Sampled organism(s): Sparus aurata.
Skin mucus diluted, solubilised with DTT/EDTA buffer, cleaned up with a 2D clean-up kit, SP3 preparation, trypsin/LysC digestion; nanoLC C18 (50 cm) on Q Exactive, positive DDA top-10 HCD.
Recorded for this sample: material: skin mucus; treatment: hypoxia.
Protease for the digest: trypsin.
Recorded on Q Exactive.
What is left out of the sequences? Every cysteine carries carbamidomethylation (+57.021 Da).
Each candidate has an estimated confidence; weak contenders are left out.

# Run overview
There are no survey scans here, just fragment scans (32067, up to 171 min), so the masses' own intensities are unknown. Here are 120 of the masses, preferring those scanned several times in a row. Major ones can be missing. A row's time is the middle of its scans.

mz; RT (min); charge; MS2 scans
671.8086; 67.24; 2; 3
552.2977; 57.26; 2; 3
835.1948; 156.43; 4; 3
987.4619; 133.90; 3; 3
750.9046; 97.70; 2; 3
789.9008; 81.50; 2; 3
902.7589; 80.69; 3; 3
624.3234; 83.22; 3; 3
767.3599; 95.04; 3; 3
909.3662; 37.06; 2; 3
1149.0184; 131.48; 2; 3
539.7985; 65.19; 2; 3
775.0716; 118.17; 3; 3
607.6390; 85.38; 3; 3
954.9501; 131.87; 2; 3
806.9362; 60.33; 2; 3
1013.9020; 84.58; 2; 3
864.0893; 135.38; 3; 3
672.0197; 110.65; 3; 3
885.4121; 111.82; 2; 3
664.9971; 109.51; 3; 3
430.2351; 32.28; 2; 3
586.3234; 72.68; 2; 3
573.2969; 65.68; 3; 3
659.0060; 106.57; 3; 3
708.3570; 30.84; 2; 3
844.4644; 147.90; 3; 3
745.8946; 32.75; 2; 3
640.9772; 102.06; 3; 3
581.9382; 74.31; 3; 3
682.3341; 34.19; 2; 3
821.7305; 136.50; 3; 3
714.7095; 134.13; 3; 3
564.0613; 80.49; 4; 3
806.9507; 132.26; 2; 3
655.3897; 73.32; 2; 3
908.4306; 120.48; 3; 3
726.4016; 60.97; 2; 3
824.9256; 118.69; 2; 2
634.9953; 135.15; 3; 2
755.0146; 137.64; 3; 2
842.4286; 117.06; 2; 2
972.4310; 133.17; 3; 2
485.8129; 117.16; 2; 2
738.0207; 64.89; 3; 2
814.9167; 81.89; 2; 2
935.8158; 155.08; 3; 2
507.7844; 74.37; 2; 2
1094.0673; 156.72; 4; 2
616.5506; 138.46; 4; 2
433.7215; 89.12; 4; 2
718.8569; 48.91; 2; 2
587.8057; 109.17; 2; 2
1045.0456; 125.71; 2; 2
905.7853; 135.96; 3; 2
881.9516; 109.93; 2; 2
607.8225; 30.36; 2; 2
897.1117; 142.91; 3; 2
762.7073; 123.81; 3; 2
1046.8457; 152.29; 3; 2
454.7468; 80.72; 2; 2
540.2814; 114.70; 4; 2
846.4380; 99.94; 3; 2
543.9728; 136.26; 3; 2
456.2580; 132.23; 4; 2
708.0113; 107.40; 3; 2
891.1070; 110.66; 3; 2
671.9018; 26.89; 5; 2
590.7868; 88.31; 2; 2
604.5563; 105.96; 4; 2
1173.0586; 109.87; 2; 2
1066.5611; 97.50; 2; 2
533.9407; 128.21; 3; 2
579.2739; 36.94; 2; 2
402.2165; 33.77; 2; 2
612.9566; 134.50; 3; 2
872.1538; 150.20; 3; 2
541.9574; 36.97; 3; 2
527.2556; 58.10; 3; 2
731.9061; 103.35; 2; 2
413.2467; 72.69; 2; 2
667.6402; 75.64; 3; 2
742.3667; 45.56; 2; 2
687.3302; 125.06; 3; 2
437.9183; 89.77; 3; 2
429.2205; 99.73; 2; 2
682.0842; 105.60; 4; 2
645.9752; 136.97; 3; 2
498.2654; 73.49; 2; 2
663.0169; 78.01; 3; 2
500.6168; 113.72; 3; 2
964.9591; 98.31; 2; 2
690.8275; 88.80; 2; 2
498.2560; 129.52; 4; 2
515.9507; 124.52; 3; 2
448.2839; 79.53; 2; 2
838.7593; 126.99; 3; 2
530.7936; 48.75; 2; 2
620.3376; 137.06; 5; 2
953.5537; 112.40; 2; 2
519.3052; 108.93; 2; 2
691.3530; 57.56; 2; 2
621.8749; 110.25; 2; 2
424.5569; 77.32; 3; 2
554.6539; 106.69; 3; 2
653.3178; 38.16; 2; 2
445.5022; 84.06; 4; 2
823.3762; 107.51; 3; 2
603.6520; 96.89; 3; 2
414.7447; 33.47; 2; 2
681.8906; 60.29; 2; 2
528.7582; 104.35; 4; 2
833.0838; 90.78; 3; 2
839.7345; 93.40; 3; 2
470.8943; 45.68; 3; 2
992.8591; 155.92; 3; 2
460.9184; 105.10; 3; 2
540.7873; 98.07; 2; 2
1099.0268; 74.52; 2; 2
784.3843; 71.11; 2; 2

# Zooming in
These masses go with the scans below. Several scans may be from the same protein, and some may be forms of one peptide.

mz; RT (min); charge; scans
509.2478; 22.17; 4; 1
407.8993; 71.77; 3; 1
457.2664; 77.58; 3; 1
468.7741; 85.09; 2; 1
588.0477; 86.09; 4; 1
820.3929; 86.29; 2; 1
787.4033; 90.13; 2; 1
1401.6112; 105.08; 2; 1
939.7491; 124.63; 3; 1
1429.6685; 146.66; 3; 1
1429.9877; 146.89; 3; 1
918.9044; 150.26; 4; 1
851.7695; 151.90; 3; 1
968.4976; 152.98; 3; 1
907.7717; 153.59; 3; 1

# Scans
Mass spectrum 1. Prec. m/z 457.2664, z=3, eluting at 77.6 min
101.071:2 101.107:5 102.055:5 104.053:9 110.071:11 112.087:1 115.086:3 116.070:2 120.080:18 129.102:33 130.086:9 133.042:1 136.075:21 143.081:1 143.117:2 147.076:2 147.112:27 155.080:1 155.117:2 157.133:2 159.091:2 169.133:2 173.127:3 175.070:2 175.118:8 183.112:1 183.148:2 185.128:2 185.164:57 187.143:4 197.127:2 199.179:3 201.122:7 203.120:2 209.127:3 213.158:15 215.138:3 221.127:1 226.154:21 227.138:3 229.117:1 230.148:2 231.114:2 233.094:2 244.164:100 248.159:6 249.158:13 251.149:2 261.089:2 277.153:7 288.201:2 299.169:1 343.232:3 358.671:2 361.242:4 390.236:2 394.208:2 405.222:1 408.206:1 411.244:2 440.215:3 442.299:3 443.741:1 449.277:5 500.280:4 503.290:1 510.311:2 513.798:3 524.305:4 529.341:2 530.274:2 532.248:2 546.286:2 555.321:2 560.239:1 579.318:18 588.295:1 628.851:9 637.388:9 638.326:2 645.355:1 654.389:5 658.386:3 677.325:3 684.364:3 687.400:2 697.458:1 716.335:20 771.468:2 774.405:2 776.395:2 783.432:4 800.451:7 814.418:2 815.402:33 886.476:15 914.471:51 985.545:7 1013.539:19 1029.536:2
Peptide: IVMELRADVVPK
Chance of being right: 99%
Peak labels:
m/z 244.164: y2+
m/z 185.164: a2+
m/z 129.102: y1-H2O+
m/z 147.112: y1+
m/z 226.154: y2-H2O+
m/z 579.318: y10++
m/z 213.158: b2+
m/z 628.851: y11++
m/z 104.053: immonium M
m/z 130.086: y1-NH3+
m/z 101.107: immonium K
m/z 449.277: y8++
m/z 102.055: immonium E
m/z 343.232: y3+
m/z 513.798: y9++
m/z 227.138: y2-NH3+
m/z 442.299: y4+
m/z 530.274: int. MELR
m/z 112.087: immonium R-NH3

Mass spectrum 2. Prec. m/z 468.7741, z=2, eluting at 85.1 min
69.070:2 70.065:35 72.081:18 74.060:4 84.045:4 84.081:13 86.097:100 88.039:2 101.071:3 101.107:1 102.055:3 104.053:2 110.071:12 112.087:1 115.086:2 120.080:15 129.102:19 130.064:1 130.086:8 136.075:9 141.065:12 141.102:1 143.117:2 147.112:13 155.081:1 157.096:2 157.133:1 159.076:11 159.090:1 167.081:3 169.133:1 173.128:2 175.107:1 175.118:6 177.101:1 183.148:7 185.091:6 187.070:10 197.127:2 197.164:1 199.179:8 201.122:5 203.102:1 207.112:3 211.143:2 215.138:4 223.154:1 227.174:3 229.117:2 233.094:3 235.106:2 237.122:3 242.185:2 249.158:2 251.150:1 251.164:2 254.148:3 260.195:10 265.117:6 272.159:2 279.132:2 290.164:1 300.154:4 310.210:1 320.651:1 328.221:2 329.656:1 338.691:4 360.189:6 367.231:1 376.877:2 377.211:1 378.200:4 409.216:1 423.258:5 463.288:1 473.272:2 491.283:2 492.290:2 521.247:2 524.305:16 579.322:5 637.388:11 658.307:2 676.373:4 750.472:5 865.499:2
Peptide: ADIITYLK
Chance of being right: 99%
Peak labels:
m/z 86.097: immonium L/I
m/z 129.102: y1-H2O+
m/z 524.305: y4+
m/z 147.112: y1+
m/z 84.081: immonium K-NH3
m/z 637.388: y5+
m/z 159.076: a2+
m/z 187.070: b2+
m/z 260.195: y2+
m/z 136.075: immonium Y
m/z 199.179: int. II-CO
m/z 130.086: y1-NH3+
m/z 265.117: int. TY
m/z 360.189: int. ITY-H2O
m/z 201.122: int. DI-CO
m/z 423.258: y3+
m/z 750.472: y6+
m/z 378.200: int. ITY
m/z 300.154: b3+
m/z 74.060: immonium T
m/z 215.138: int. IT
m/z 227.174: int. II
m/z 237.122: int. TY-CO
m/z 197.127: int. IT-H2O
m/z 242.185: y2-H2O+
m/z 229.117: int. DI
m/z 865.499: y7+
m/z 491.283: int. IITY
m/z 88.039: immonium D
m/z 328.221: int. IIT
m/z 272.159: a3+
m/z 310.210: int. IIT-H2O
m/z 101.107: immonium K

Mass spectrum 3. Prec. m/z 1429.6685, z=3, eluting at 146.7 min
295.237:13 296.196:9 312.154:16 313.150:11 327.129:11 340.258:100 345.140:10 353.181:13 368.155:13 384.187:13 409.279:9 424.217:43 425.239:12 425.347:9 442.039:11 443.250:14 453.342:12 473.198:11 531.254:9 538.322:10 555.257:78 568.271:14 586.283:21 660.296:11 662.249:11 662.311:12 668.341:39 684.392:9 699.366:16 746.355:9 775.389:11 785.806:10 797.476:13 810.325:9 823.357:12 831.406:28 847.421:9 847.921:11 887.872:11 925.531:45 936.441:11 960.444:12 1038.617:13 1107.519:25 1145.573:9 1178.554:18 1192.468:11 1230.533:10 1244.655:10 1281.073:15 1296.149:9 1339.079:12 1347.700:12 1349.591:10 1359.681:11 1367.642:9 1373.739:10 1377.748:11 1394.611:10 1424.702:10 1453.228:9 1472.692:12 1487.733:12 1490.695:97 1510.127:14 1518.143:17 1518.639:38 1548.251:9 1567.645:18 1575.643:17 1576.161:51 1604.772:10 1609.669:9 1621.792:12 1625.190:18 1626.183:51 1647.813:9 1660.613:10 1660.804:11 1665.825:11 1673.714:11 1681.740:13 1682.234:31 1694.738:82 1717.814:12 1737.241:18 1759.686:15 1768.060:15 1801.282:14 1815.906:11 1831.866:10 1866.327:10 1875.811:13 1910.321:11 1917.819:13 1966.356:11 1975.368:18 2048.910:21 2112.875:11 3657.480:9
Peptide: LLLLSEQQLVDCAQDFNNHGCNGGLPSQAFEYIMYNK
Chance of being right: 99%
Peak labels:
m/z 340.258: b3+
m/z 1490.695: y12+
m/z 555.257: y4+
m/z 925.531: b8+
m/z 424.217: y3+
m/z 668.341: y5+
m/z 1518.639: y26++ isotope
m/z 1682.234: y29++ isotope
m/z 831.406: y6+
m/z 1107.519: y8+
m/z 2048.910: y18+
m/z 1737.241: y30-NH3++
m/z 1178.554: y9+
m/z 1625.190: y28++
m/z 1518.143: y26++
m/z 1575.643: y27++
m/z 1281.073: y22++
m/z 443.250: int. LLSE
m/z 1801.282: y31-NH3++
m/z 1038.617: b9+
m/z 384.187: int. PSQA
m/z 1681.740: y29++
m/z 797.476: b7+
m/z 1917.819: y33++
m/z 453.342: b4+
m/z 1472.692: y12-H2O+
m/z 960.444: y7+
m/z 1717.814: y15+
m/z 473.198: int. SEQQ
m/z 660.296: int. PSQAFE
m/z 1660.804: y14+
m/z 327.129: int. SEQ-H2O
m/z 313.150: int. PSQ
m/z 345.140: int. SEQ
m/z 1831.866: y16+
m/z 531.254: int. PSQAF
m/z 425.347: a4+

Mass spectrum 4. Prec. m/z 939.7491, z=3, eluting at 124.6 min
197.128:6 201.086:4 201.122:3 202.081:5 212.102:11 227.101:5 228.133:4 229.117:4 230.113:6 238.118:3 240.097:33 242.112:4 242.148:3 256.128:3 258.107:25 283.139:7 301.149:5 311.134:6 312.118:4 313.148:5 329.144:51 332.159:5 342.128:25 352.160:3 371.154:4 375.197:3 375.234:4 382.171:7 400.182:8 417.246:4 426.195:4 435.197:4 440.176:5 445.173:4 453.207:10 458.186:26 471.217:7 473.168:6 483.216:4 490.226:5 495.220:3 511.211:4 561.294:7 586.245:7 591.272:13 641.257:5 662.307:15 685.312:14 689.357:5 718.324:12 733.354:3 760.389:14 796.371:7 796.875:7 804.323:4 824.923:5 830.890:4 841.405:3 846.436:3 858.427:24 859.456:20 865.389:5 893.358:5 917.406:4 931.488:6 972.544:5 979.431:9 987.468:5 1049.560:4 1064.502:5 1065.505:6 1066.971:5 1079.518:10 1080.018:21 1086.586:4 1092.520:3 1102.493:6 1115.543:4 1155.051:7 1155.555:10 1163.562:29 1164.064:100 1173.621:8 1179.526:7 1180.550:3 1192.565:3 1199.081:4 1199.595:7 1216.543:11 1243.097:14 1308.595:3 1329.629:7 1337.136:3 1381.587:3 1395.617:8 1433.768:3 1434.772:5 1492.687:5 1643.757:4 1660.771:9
Peptide: (ac)-SQAEQVPEDMPAYLNDEPVATDNNK
Chance of being right: 90%
Peak labels:
m/z 329.144: b3+
m/z 240.097: b2-H2O+
m/z 458.186: b4+
m/z 258.107: b2+
m/z 342.128: int. PED
m/z 858.427: y8+
m/z 662.307: y6+
m/z 685.312: b6+
m/z 591.272: y5+
m/z 1216.543: y11+
m/z 1660.771: y15+
m/z 586.245: b5+
m/z 1329.629: y12+
m/z 1102.493: y10+
m/z 473.168: int. PEDM
m/z 311.134: b3-H2O+
m/z 230.113: a2+
m/z 987.468: y9+
m/z 490.226: y4+
m/z 301.149: a3+
m/z 1492.687: y13+
m/z 1066.971: y19++
m/z 440.176: b4-H2O+
m/z 332.159: int. PAY
m/z 641.257: int. PEDMPA
m/z 312.118: b3-NH3+
m/z 830.890: y15++
m/z 1643.757: y15-NH3+
m/z 841.405: y8-NH3+
m/z 375.197: y3+

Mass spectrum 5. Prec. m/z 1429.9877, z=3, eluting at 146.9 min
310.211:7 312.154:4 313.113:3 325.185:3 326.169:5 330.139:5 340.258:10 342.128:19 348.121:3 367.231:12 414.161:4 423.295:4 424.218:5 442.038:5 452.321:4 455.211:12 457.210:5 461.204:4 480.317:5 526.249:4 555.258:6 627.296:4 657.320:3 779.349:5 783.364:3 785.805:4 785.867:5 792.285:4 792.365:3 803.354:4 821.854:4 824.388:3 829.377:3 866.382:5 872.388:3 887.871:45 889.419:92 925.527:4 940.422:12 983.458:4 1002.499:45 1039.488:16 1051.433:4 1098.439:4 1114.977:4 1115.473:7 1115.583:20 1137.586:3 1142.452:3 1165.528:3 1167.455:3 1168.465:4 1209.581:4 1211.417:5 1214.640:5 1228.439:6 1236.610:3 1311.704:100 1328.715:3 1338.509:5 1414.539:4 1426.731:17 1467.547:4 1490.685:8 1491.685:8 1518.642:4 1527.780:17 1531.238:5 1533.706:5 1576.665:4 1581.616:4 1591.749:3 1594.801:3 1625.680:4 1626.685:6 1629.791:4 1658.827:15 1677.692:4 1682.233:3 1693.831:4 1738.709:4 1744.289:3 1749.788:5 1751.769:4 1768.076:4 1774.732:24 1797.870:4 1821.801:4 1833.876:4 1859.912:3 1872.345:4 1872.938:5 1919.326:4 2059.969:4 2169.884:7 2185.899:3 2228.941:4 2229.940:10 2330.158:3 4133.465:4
Peptide: NSQSEMDYSDAPDEFKDPLMDTLMTDPVILPSGNIMDR
Chance of being right: 90%
Peak labels:
m/z 1311.704: y12+
m/z 889.419: y8+
m/z 1002.499: y9+
m/z 1115.583: y10+
m/z 342.128: int. PDE
m/z 1426.731: y13+
m/z 1527.780: y14+
m/z 1658.827: y15+
m/z 310.211: int. PVI
m/z 2169.884: b19+
m/z 1228.439: b11+
m/z 330.139: b3+
m/z 326.169: int. DPL
m/z 457.210: int. DPLM
m/z 1872.938: y17+
m/z 1211.417: b11-NH3+
m/z 792.285: b7+
m/z 423.295: int. PVIL
m/z 312.154: int. DPV
m/z 461.204: int. LMDT
m/z 872.388: y8-NH3+
m/z 792.365: y7+
m/z 1142.452: b20-NH3++
m/z 313.113: b3-NH3+
m/z 348.121: int. SEM

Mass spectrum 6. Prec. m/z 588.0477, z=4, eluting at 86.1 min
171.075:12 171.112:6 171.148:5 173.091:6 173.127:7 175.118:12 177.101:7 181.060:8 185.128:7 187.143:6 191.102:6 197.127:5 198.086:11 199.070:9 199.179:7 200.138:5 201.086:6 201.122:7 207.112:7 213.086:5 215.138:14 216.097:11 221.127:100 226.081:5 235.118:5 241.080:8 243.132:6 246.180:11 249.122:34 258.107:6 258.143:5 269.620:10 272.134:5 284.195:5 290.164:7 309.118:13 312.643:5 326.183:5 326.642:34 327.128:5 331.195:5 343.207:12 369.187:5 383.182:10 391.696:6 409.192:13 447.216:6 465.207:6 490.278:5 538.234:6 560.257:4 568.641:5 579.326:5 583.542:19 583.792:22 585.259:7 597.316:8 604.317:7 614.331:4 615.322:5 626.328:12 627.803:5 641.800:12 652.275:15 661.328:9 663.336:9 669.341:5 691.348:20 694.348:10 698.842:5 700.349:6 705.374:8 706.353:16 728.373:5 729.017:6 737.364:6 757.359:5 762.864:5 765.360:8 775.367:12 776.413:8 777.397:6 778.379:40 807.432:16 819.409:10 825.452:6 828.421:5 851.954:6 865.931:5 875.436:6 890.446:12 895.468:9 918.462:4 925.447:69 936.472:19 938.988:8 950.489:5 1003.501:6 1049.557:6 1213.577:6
Peptide: QSQESSTDRPALLELDRFEK
Chance of being right: 99%
Peak labels:
m/z 583.792: parent-NH3++++
m/z 936.472: y7+
m/z 583.542: parent-H2O++++
m/z 807.432: y6+
m/z 641.800: b12-H2O++
m/z 626.328: y16+++
m/z 198.086: b2-H2O+
m/z 216.097: b2+
m/z 694.348: y5+
m/z 819.409: b15-H2O++
m/z 199.070: b2-NH3+
m/z 895.468: y15++
m/z 597.316: y15+++
m/z 938.988: y16++
m/z 290.164: y4++
m/z 585.259: b11-H2O++
m/z 1049.557: y8+
m/z 851.954: y14++
m/z 1003.501: y17++
m/z 327.128: b3-NH3+
m/z 369.187: int. DRP
m/z 669.341: y17+++
m/z 762.864: b14-H2O++
m/z 258.143: y2-H2O+
m/z 579.326: y4+
m/z 918.462: y7-H2O+

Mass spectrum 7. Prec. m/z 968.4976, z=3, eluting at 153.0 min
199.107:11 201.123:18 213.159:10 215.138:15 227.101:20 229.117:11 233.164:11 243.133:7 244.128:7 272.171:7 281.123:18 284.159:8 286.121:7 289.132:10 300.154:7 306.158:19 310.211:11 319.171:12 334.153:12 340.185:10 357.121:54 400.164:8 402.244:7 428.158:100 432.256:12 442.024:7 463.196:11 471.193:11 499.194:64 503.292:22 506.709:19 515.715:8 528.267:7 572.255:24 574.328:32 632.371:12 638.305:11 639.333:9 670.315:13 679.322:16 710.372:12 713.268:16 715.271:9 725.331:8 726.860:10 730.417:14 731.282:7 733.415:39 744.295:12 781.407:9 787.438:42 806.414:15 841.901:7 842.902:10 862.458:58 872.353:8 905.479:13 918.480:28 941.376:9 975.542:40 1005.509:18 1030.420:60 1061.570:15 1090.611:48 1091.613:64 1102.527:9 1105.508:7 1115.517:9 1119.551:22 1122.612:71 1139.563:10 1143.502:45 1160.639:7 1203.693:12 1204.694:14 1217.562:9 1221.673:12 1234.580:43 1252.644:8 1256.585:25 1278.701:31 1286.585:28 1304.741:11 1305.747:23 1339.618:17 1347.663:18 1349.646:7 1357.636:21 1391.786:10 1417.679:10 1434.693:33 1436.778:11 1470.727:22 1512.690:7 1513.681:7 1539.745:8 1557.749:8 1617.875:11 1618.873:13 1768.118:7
Peptide: WFEVSPHQAGFPELGVFIETSLLGSR
Chance of being right: 99%
Peak labels:
m/z 1122.612: y10+
m/z 862.458: y8+
m/z 975.542: y9+
m/z 733.415: y7+
m/z 1278.701: y12+
m/z 1286.585: b11+
m/z 306.158: a2+
m/z 1618.873: y15+ isotope
m/z 334.153: b2+
m/z 1221.673: y11+
m/z 319.171: y3+
m/z 632.371: y6+
m/z 432.256: y4+
m/z 463.196: b3+
m/z 1617.875: y15+
m/z 638.305: int. PHQAGF
m/z 1391.786: y13+
m/z 340.185: int. PEL
m/z 284.159: int. VSP
m/z 1513.681: b13+ isotope
m/z 300.154: int. ELG
m/z 1512.690: b13+
m/z 841.901: b15++

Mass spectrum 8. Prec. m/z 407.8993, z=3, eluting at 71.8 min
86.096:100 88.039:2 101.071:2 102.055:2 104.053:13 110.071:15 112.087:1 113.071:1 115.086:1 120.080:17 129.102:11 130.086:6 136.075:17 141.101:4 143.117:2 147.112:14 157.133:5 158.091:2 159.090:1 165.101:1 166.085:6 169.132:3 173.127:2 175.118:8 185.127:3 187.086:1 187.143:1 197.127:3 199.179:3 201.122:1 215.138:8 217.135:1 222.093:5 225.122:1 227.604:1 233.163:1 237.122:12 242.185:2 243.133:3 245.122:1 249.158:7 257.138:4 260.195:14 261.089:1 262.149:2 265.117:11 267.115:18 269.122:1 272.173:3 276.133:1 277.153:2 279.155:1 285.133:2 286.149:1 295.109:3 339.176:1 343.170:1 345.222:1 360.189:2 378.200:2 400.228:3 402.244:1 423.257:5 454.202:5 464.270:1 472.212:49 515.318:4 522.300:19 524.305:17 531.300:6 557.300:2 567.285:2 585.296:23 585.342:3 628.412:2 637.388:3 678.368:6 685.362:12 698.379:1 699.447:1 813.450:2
Compared with scan 2, the neutral mass is about 285.14 Da heavier. Recurring here: scan 2's y1+, y2+, y3+, y4+ and y5+. Moved by the same mass: scan 2's b2+ to 472.212 (b4+ here), b3+ to 585.296 (b5+ here).
Peptide: ERADIITYLK
Chance of being right: 99%
Peak labels:
m/z 86.096: immonium L/I
m/z 472.212: b4+
m/z 585.296: b5+
m/z 524.305: y4+
m/z 136.075: immonium Y
m/z 260.195: y2+
m/z 147.112: y1+
m/z 237.122: int. TY-CO
m/z 265.117: int. TY
m/z 129.102: y1-H2O+
m/z 215.138: int. IT
m/z 249.158: int. YL-CO
m/z 130.086: y1-NH3+
m/z 423.257: y3+
m/z 454.202: b4-H2O+
m/z 637.388: y5+
m/z 197.127: int. IT-H2O
m/z 277.153: int. YL
m/z 360.189: int. ITY-H2O
m/z 567.285: b5-H2O+
m/z 102.055: a1+
m/z 378.200: int. ITY
m/z 242.185: y2-H2O+
m/z 557.300: a5+
m/z 88.039: immonium D
m/z 227.604: b4-H2O++
m/z 698.379: b6+
m/z 112.087: immonium R-NH3
m/z 269.122: b2-NH3+
m/z 286.149: b2+
m/z 187.143: int. IT-CO
m/z 343.170: int. RAD
m/z 339.176: b3-H2O+

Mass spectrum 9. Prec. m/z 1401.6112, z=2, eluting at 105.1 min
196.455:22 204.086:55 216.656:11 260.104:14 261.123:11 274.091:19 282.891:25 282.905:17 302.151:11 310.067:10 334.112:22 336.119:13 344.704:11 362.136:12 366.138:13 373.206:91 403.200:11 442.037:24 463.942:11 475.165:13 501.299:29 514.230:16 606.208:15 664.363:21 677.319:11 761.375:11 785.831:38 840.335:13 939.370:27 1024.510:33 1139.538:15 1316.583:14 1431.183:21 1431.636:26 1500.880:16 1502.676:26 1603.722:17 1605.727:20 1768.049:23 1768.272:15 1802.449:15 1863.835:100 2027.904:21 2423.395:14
Peptide: GLMTEEDYPYTAYEDTCVYKPEK
Chance of being right: 99%
Peak labels:
m/z 1863.835: y15+
m/z 373.206: y3+
m/z 1024.510: y8+
m/z 501.299: y4+
m/z 939.370: b8+
m/z 1502.676: y12+
m/z 1431.636: y11+
m/z 664.363: y5+
m/z 1603.722: y13+
m/z 514.230: b5-H2O+
m/z 1139.538: y9+
m/z 260.104: int. CV
m/z 475.165: int. TEED
m/z 362.136: int. MTE
m/z 302.151: b3+
m/z 403.200: b4+
m/z 261.123: int. YP

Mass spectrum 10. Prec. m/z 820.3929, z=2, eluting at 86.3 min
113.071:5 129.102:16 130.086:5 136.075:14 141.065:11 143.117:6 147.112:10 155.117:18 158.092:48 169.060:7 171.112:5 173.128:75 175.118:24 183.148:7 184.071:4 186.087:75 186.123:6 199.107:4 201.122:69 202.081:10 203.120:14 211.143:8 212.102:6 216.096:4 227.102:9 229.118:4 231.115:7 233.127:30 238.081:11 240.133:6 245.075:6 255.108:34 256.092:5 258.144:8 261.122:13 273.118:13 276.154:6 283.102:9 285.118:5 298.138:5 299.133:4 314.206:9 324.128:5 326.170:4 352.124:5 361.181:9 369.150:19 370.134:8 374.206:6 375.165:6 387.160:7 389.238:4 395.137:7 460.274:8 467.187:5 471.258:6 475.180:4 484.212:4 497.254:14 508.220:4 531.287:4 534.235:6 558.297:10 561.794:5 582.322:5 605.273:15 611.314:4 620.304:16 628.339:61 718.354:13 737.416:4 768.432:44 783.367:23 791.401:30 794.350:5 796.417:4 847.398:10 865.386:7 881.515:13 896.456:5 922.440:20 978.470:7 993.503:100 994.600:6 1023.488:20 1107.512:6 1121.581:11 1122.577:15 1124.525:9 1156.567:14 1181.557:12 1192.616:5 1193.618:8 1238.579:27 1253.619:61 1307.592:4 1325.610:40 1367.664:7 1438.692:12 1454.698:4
Peptide: NASNPYPIYCAIEK
Chance of being right: 99%
Peak labels:
m/z 993.503: y8+
m/z 186.087: b2+
m/z 1253.619: y10+
m/z 158.092: a2+
m/z 255.108: b3-H2O+
m/z 783.367: y6+
m/z 369.150: b4-H2O+
m/z 620.304: y5+
m/z 129.102: y1-H2O+
m/z 605.273: int. PIYCA
m/z 1156.567: y9+
m/z 136.075: immonium Y
m/z 497.254: y8++
m/z 718.354: int. PIYCAI
m/z 273.118: b3+
m/z 147.112: y1+
m/z 460.274: y4+
m/z 370.134: b4-NH3+
m/z 258.144: y2-H2O+
m/z 169.060: b2-NH3+
m/z 387.160: b4+
m/z 1367.664: y11+
m/z 395.137: int. YCA
m/z 374.206: int. YPI
m/z 534.235: int. PIYC
m/z 375.165: int. NPY
m/z 276.154: y2+
m/z 471.258: int. PYPI
m/z 896.456: y7+
m/z 130.086: y1-NH3+
m/z 256.092: b3-NH3+
m/z 467.187: b5-NH3+
m/z 794.350: int. PYPIYC
m/z 484.212: b5+
m/z 1454.698: y12+
m/z 299.133: int. SNP
m/z 508.220: int. IYCA
m/z 389.238: y3+

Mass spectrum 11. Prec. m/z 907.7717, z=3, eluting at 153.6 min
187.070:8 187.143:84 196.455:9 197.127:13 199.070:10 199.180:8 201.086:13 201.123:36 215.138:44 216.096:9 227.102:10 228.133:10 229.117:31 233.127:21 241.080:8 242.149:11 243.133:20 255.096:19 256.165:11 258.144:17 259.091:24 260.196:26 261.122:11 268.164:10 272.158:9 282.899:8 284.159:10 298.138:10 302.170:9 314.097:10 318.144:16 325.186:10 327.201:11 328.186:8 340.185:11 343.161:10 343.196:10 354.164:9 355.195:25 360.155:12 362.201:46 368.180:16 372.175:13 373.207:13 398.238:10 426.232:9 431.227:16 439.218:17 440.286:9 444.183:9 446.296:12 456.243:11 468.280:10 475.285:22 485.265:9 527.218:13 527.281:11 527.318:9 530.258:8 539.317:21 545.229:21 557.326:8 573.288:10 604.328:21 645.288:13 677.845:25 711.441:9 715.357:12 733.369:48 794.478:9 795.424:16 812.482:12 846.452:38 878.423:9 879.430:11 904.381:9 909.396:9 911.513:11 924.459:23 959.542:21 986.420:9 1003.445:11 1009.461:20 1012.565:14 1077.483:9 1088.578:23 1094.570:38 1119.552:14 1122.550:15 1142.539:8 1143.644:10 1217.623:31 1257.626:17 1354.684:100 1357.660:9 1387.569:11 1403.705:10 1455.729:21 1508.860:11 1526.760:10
Peptide: SNGGQTPFDVADESVEELLEELSQK
Chance of being right: 90%
Peak labels:
m/z 733.369: y6+
m/z 362.201: y3+
m/z 846.452: y7+
m/z 1217.623: y10+
m/z 1088.578: y9+
m/z 475.285: y4+
m/z 545.229: b6+
m/z 604.328: y5+
m/z 959.542: y8+
m/z 258.144: y2-NH3+
m/z 372.175: int. EEL
m/z 527.218: b6-H2O+
m/z 645.288: int. PFDVAD
m/z 360.155: int. PFD
m/z 715.357: y6-H2O+
m/z 1003.445: b10+
m/z 1387.569: b14-H2O+
m/z 444.183: b5+
m/z 986.420: b10-NH3+
m/z 354.164: int. EEL-H2O
m/z 904.381: b9+
m/z 530.258: int. PFDVA

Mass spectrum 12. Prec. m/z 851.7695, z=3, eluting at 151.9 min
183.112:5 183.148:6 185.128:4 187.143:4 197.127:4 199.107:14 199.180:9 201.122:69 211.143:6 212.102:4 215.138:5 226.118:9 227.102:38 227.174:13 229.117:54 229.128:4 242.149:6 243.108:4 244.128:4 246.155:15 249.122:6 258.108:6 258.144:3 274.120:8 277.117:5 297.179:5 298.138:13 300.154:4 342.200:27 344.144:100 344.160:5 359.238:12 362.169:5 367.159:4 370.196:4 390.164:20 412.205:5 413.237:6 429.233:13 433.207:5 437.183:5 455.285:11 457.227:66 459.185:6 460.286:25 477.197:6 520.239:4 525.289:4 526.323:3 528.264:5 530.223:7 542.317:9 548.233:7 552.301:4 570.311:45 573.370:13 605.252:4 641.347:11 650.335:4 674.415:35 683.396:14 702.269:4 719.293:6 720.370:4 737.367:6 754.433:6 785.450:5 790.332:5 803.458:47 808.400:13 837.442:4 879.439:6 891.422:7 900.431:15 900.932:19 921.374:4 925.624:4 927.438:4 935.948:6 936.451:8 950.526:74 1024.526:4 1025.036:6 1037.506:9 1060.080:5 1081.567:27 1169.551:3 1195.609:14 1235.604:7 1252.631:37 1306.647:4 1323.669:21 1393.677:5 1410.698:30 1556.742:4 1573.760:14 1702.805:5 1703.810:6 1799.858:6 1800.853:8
Peptide: DIDLLIAPEYSAGNMFETLTLAR
Chance of being right: 99%
Peak labels:
m/z 344.144: b3+
m/z 950.526: y8+
m/z 201.122: a2+
m/z 457.227: b4+
m/z 229.117: b2+
m/z 803.458: y7+
m/z 570.311: b5+
m/z 227.102: int. PE
m/z 1252.631: y11+
m/z 674.415: y6+
m/z 1410.698: y13+
m/z 1081.567: y9+
m/z 342.200: int. IDL
m/z 460.286: y4+
m/z 1323.669: y12+
m/z 390.164: int. PEY
m/z 900.932: y16++ isotope
m/z 246.155: y2+
m/z 900.431: y16++
m/z 1195.609: y10+
m/z 199.107: int. PE-CO
m/z 683.396: b6+
m/z 1573.760: y14+
m/z 298.138: int. APE
m/z 429.233: a4+
m/z 573.370: y5+
m/z 227.174: int. LL
m/z 359.238: y3+
m/z 455.285: int. IDLL
m/z 542.317: a5+
m/z 199.180: int. LL-CO
m/z 1800.853: y16+ isotope
m/z 936.451: y17++ isotope
m/z 1235.604: y11-NH3+
m/z 548.233: int. PEYSA
m/z 891.422: y16-H2O++
m/z 754.433: b7+
m/z 1799.858: y16+
m/z 477.197: int. PEYS
m/z 249.122: int. FE-CO
m/z 935.948: y17++
m/z 1703.810: y15+ isotope
m/z 215.138: int. TL
m/z 277.117: int. FE
m/z 1702.805: y15+
m/z 785.450: y7-H2O+
m/z 1393.677: y13-NH3+
m/z 927.438: y17-NH3++
m/z 229.128: y2-NH3+
m/z 1306.647: y12-NH3+
m/z 552.301: b5-H2O+
m/z 243.108: int. AGN
m/z 1556.742: y14-NH3+
m/z 197.127: int. TL-H2O
m/z 185.128: int. IA
m/z 605.252: int. PEYSAG
m/z 187.143: int. TL-CO

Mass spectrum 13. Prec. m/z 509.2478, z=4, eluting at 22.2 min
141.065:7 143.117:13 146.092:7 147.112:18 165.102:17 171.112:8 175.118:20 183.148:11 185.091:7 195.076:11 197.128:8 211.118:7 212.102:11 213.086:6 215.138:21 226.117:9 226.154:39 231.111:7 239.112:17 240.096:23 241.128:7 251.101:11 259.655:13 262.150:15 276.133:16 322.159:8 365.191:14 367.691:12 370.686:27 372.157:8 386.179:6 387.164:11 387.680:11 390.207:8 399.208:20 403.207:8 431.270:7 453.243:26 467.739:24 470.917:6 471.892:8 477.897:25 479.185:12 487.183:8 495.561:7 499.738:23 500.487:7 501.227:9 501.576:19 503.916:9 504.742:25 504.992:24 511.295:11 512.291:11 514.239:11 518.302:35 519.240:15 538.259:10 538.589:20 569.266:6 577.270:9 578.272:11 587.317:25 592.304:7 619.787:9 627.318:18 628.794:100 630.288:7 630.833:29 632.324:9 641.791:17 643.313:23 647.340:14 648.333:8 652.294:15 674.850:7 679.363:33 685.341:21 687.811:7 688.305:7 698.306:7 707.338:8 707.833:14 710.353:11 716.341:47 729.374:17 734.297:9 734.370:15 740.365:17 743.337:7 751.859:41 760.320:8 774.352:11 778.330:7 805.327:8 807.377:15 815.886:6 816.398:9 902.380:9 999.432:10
Peptide: QQFQAPARDEESESQRK
Chance of being right: 99%
Peak labels:
m/z 716.341: y12++
m/z 751.859: y13++
m/z 518.302: y4+
m/z 504.742: parent-H2O++++
m/z 477.897: y12+++
m/z 504.992: parent-NH3++++
m/z 240.096: b2-NH3+
m/z 501.576: y13+++
m/z 147.112: y1+
m/z 641.791: b11-H2O++
m/z 239.112: b2-H2O+
m/z 734.370: y6+
m/z 807.377: y14-NH3++
m/z 707.833: y12-NH3++
m/z 647.340: y5+
m/z 259.655: y4++
m/z 367.691: y6++
m/z 387.164: b3-NH3+
m/z 514.239: b4-H2O+
m/z 577.270: b10-H2O++
m/z 707.338: y12-H2O++
m/z 431.270: y3+
m/z 698.306: int. PARDEE
m/z 386.179: b3-H2O+
m/z 815.886: y14++
m/z 569.266: int. PARDE

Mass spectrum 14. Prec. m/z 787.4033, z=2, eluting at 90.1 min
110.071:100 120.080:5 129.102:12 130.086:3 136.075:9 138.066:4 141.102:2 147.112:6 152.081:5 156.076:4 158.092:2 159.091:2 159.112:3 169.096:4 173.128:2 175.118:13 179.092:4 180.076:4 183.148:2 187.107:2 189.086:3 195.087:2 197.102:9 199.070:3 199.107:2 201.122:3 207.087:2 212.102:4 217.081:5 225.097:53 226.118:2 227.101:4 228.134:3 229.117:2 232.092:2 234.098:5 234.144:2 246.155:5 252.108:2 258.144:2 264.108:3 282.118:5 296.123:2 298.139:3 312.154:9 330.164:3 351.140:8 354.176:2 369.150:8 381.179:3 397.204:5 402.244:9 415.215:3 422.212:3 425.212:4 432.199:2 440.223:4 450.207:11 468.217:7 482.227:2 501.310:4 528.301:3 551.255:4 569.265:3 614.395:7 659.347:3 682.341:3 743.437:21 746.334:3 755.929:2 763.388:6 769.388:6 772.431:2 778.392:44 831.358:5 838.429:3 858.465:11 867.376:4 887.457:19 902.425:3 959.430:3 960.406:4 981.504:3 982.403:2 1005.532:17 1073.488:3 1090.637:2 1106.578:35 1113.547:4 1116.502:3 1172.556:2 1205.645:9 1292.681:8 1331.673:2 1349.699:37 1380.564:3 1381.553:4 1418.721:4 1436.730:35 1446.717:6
Peptide: HSGSVTFDEIVGVAR
Chance of being right: 99%
Peak labels:
m/z 110.071: immonium H
m/z 225.097: b2+
m/z 778.392: parent-H2O++
m/z 1349.699: y13+
m/z 1436.730: y14+
m/z 1106.578: y10+
m/z 743.437: y7+
m/z 1005.532: y9+
m/z 175.118: y1+
m/z 450.207: b5-H2O+
m/z 858.465: y8+
m/z 1205.645: y11+
m/z 197.102: a2+
m/z 402.244: y4+
m/z 369.150: b4+
m/z 351.140: b4-H2O+
m/z 1292.681: y12+
m/z 468.217: b5+
m/z 614.395: y6+
m/z 246.155: y2+
m/z 120.080: immonium F
m/z 282.118: b3+
m/z 831.358: b8+
m/z 501.310: y5+
m/z 1418.721: y14-H2O+
m/z 440.223: a5+
m/z 551.255: b6-H2O+
m/z 169.096: int. SV-H2O
m/z 960.406: b9+
m/z 1073.488: b10+
m/z 264.108: b3-H2O+
m/z 569.265: b6+
m/z 228.134: int. GVA
m/z 159.112: int. SV-CO
m/z 201.122: int. VT
m/z 232.092: int. SGS
m/z 207.087: b2-H2O+
m/z 158.092: y1-NH3+
m/z 187.107: int. SV
m/z 173.128: int. VT-CO
m/z 1172.556: b11+
Probably mixed in: RPELYLDPESEEGVTYTSM(ox)K, charge 3, m/z 787.37; its peaks: y1+ 147.112, y3+ 381.179, y4+ 482.227, b5+ 659.347, y6+ 746.334, b6+ 772.431, b7+ 887.457, y8+ 902.425, b9+ 1113.547

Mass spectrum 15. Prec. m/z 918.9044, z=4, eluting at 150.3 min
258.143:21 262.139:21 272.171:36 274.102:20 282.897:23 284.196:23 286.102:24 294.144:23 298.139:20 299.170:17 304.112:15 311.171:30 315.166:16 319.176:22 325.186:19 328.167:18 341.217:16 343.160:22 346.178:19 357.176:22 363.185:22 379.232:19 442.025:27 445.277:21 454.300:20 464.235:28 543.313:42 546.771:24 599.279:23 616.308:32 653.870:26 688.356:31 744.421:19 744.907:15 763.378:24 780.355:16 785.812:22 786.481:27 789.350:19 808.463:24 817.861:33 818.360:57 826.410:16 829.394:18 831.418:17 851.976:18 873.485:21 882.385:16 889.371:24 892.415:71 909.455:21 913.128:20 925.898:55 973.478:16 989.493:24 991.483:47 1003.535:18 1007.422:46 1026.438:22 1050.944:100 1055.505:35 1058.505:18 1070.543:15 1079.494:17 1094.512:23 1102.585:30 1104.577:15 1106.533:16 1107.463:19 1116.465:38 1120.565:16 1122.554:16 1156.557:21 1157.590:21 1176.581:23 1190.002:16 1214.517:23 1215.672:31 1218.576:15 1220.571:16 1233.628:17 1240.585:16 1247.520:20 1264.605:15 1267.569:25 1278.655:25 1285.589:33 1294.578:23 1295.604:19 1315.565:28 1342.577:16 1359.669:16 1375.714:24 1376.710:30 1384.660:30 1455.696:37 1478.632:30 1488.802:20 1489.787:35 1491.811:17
Peptide: NPVSFAFEVTSDFMSYSEGVYTSTHCHQTTDK
Chance of being right: 99%
Peak labels:
m/z 1050.944: y18++
m/z 892.415: b8+
m/z 818.360: y14++ isotope
m/z 925.898: y16++
m/z 991.483: b9+
m/z 1007.422: y17++
m/z 1116.465: y19++
m/z 817.861: y14++
m/z 616.308: b6+
m/z 311.171: b3+
m/z 1478.632: y12+
m/z 464.235: y4+
m/z 1315.565: y11+
m/z 286.102: int. TSD-H2O
m/z 889.371: y7+
m/z 763.378: b7+
m/z 1294.578: b12+
m/z 599.279: b6-NH3+
m/z 294.144: b3-NH3+
m/z 1214.517: y10+
m/z 363.185: y3+
m/z 1026.438: y8+
m/z 262.139: y2+
m/z 1247.520: y21++
m/z 274.102: int. SEG
m/z 789.350: y13++
m/z 1107.463: y19-H2O++
m/z 1190.002: y20++
m/z 882.385: y15++
m/z 780.355: y13-H2O++
m/z 973.478: b9-H2O+
m/z 304.112: int. TSD

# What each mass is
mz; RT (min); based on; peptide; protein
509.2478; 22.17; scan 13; QQFQAPARDEESESQRK; ppp1r12c
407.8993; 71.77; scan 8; ERADIITYLK; Cytochrome c iso-1/iso-2-like (A0A671XYI9)
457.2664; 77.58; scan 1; IVMELRADVVPK; Peptidyl-prolyl cis-trans isomerase (A0A671YP59)
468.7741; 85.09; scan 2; ADIITYLK; Cytochrome c iso-1/iso-2-like (A0A671XYI9)
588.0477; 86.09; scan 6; QSQESSTDRPALLELDRFEK; ppp1r12c
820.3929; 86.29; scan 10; NASNPYPIYCAIEK; Cytosolic phospholipase A2 gamma-like (A0A671V3E2)
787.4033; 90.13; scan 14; HSGSVTFDEIVGVAR; RPL12
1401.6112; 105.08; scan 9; GLMTEEDYPYTAYEDTCVYKPEK; CTSH
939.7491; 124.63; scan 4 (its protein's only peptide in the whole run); (ac)-SQAEQVPEDMPAYLNDEPVATDNNK; TMEM263 (rests on one peptide)
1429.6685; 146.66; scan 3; LLLLSEQQLVDCAQDFNNHGCNGGLPSQAFEYIMYNK; CTSH
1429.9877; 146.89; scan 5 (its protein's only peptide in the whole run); NSQSEMDYSDAPDEFKDPLMDTLMTDPVILPSGNIMDR; UBE4B (rests on one peptide)
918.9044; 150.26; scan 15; NPVSFAFEVTSDFMSYSEGVYTSTHCHQTTDK; CTSH
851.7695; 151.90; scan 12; DIDLLIAPEYSAGNMFETLTLAR; Cytosolic phospholipase A2 gamma-like (A0A671V3E2)
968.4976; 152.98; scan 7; WFEVSPHQAGFPELGVFIETSLLGSR; Cytosolic phospholipase A2 gamma-like (A0A671V3E2)
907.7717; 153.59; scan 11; SNGGQTPFDVADESVEELLEELSQK; ppp1r12c

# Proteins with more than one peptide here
- Scans 2 and 8: 2 peptides of Cytochrome c iso-1/iso-2-like (LOC115578336, A0A671XYI9). These scans cover residues 223-232 of its 237 residues.
- Scans 3, 9 and 15: 3 peptides of Pro-cathepsin H (CTSH, A0A671XIB6). These scans cover residues 152-211 and 238-269 of its 324 residues.
- Scans 6, 11 and 13: 3 peptides of Protein phosphatase 1 regulatory subunit (ppp1r12c, A0A671TMA3). These scans cover residues 311-335, 466-482 and 640-659 of its 702 residues.
- Scans 7, 10 and 12: 3 peptides of Cytosolic phospholipase A2 gamma-like (LOC115595921, A0A671V3E2). These scans cover residues 169-182, 194-219 and 474-496 of its 602 residues.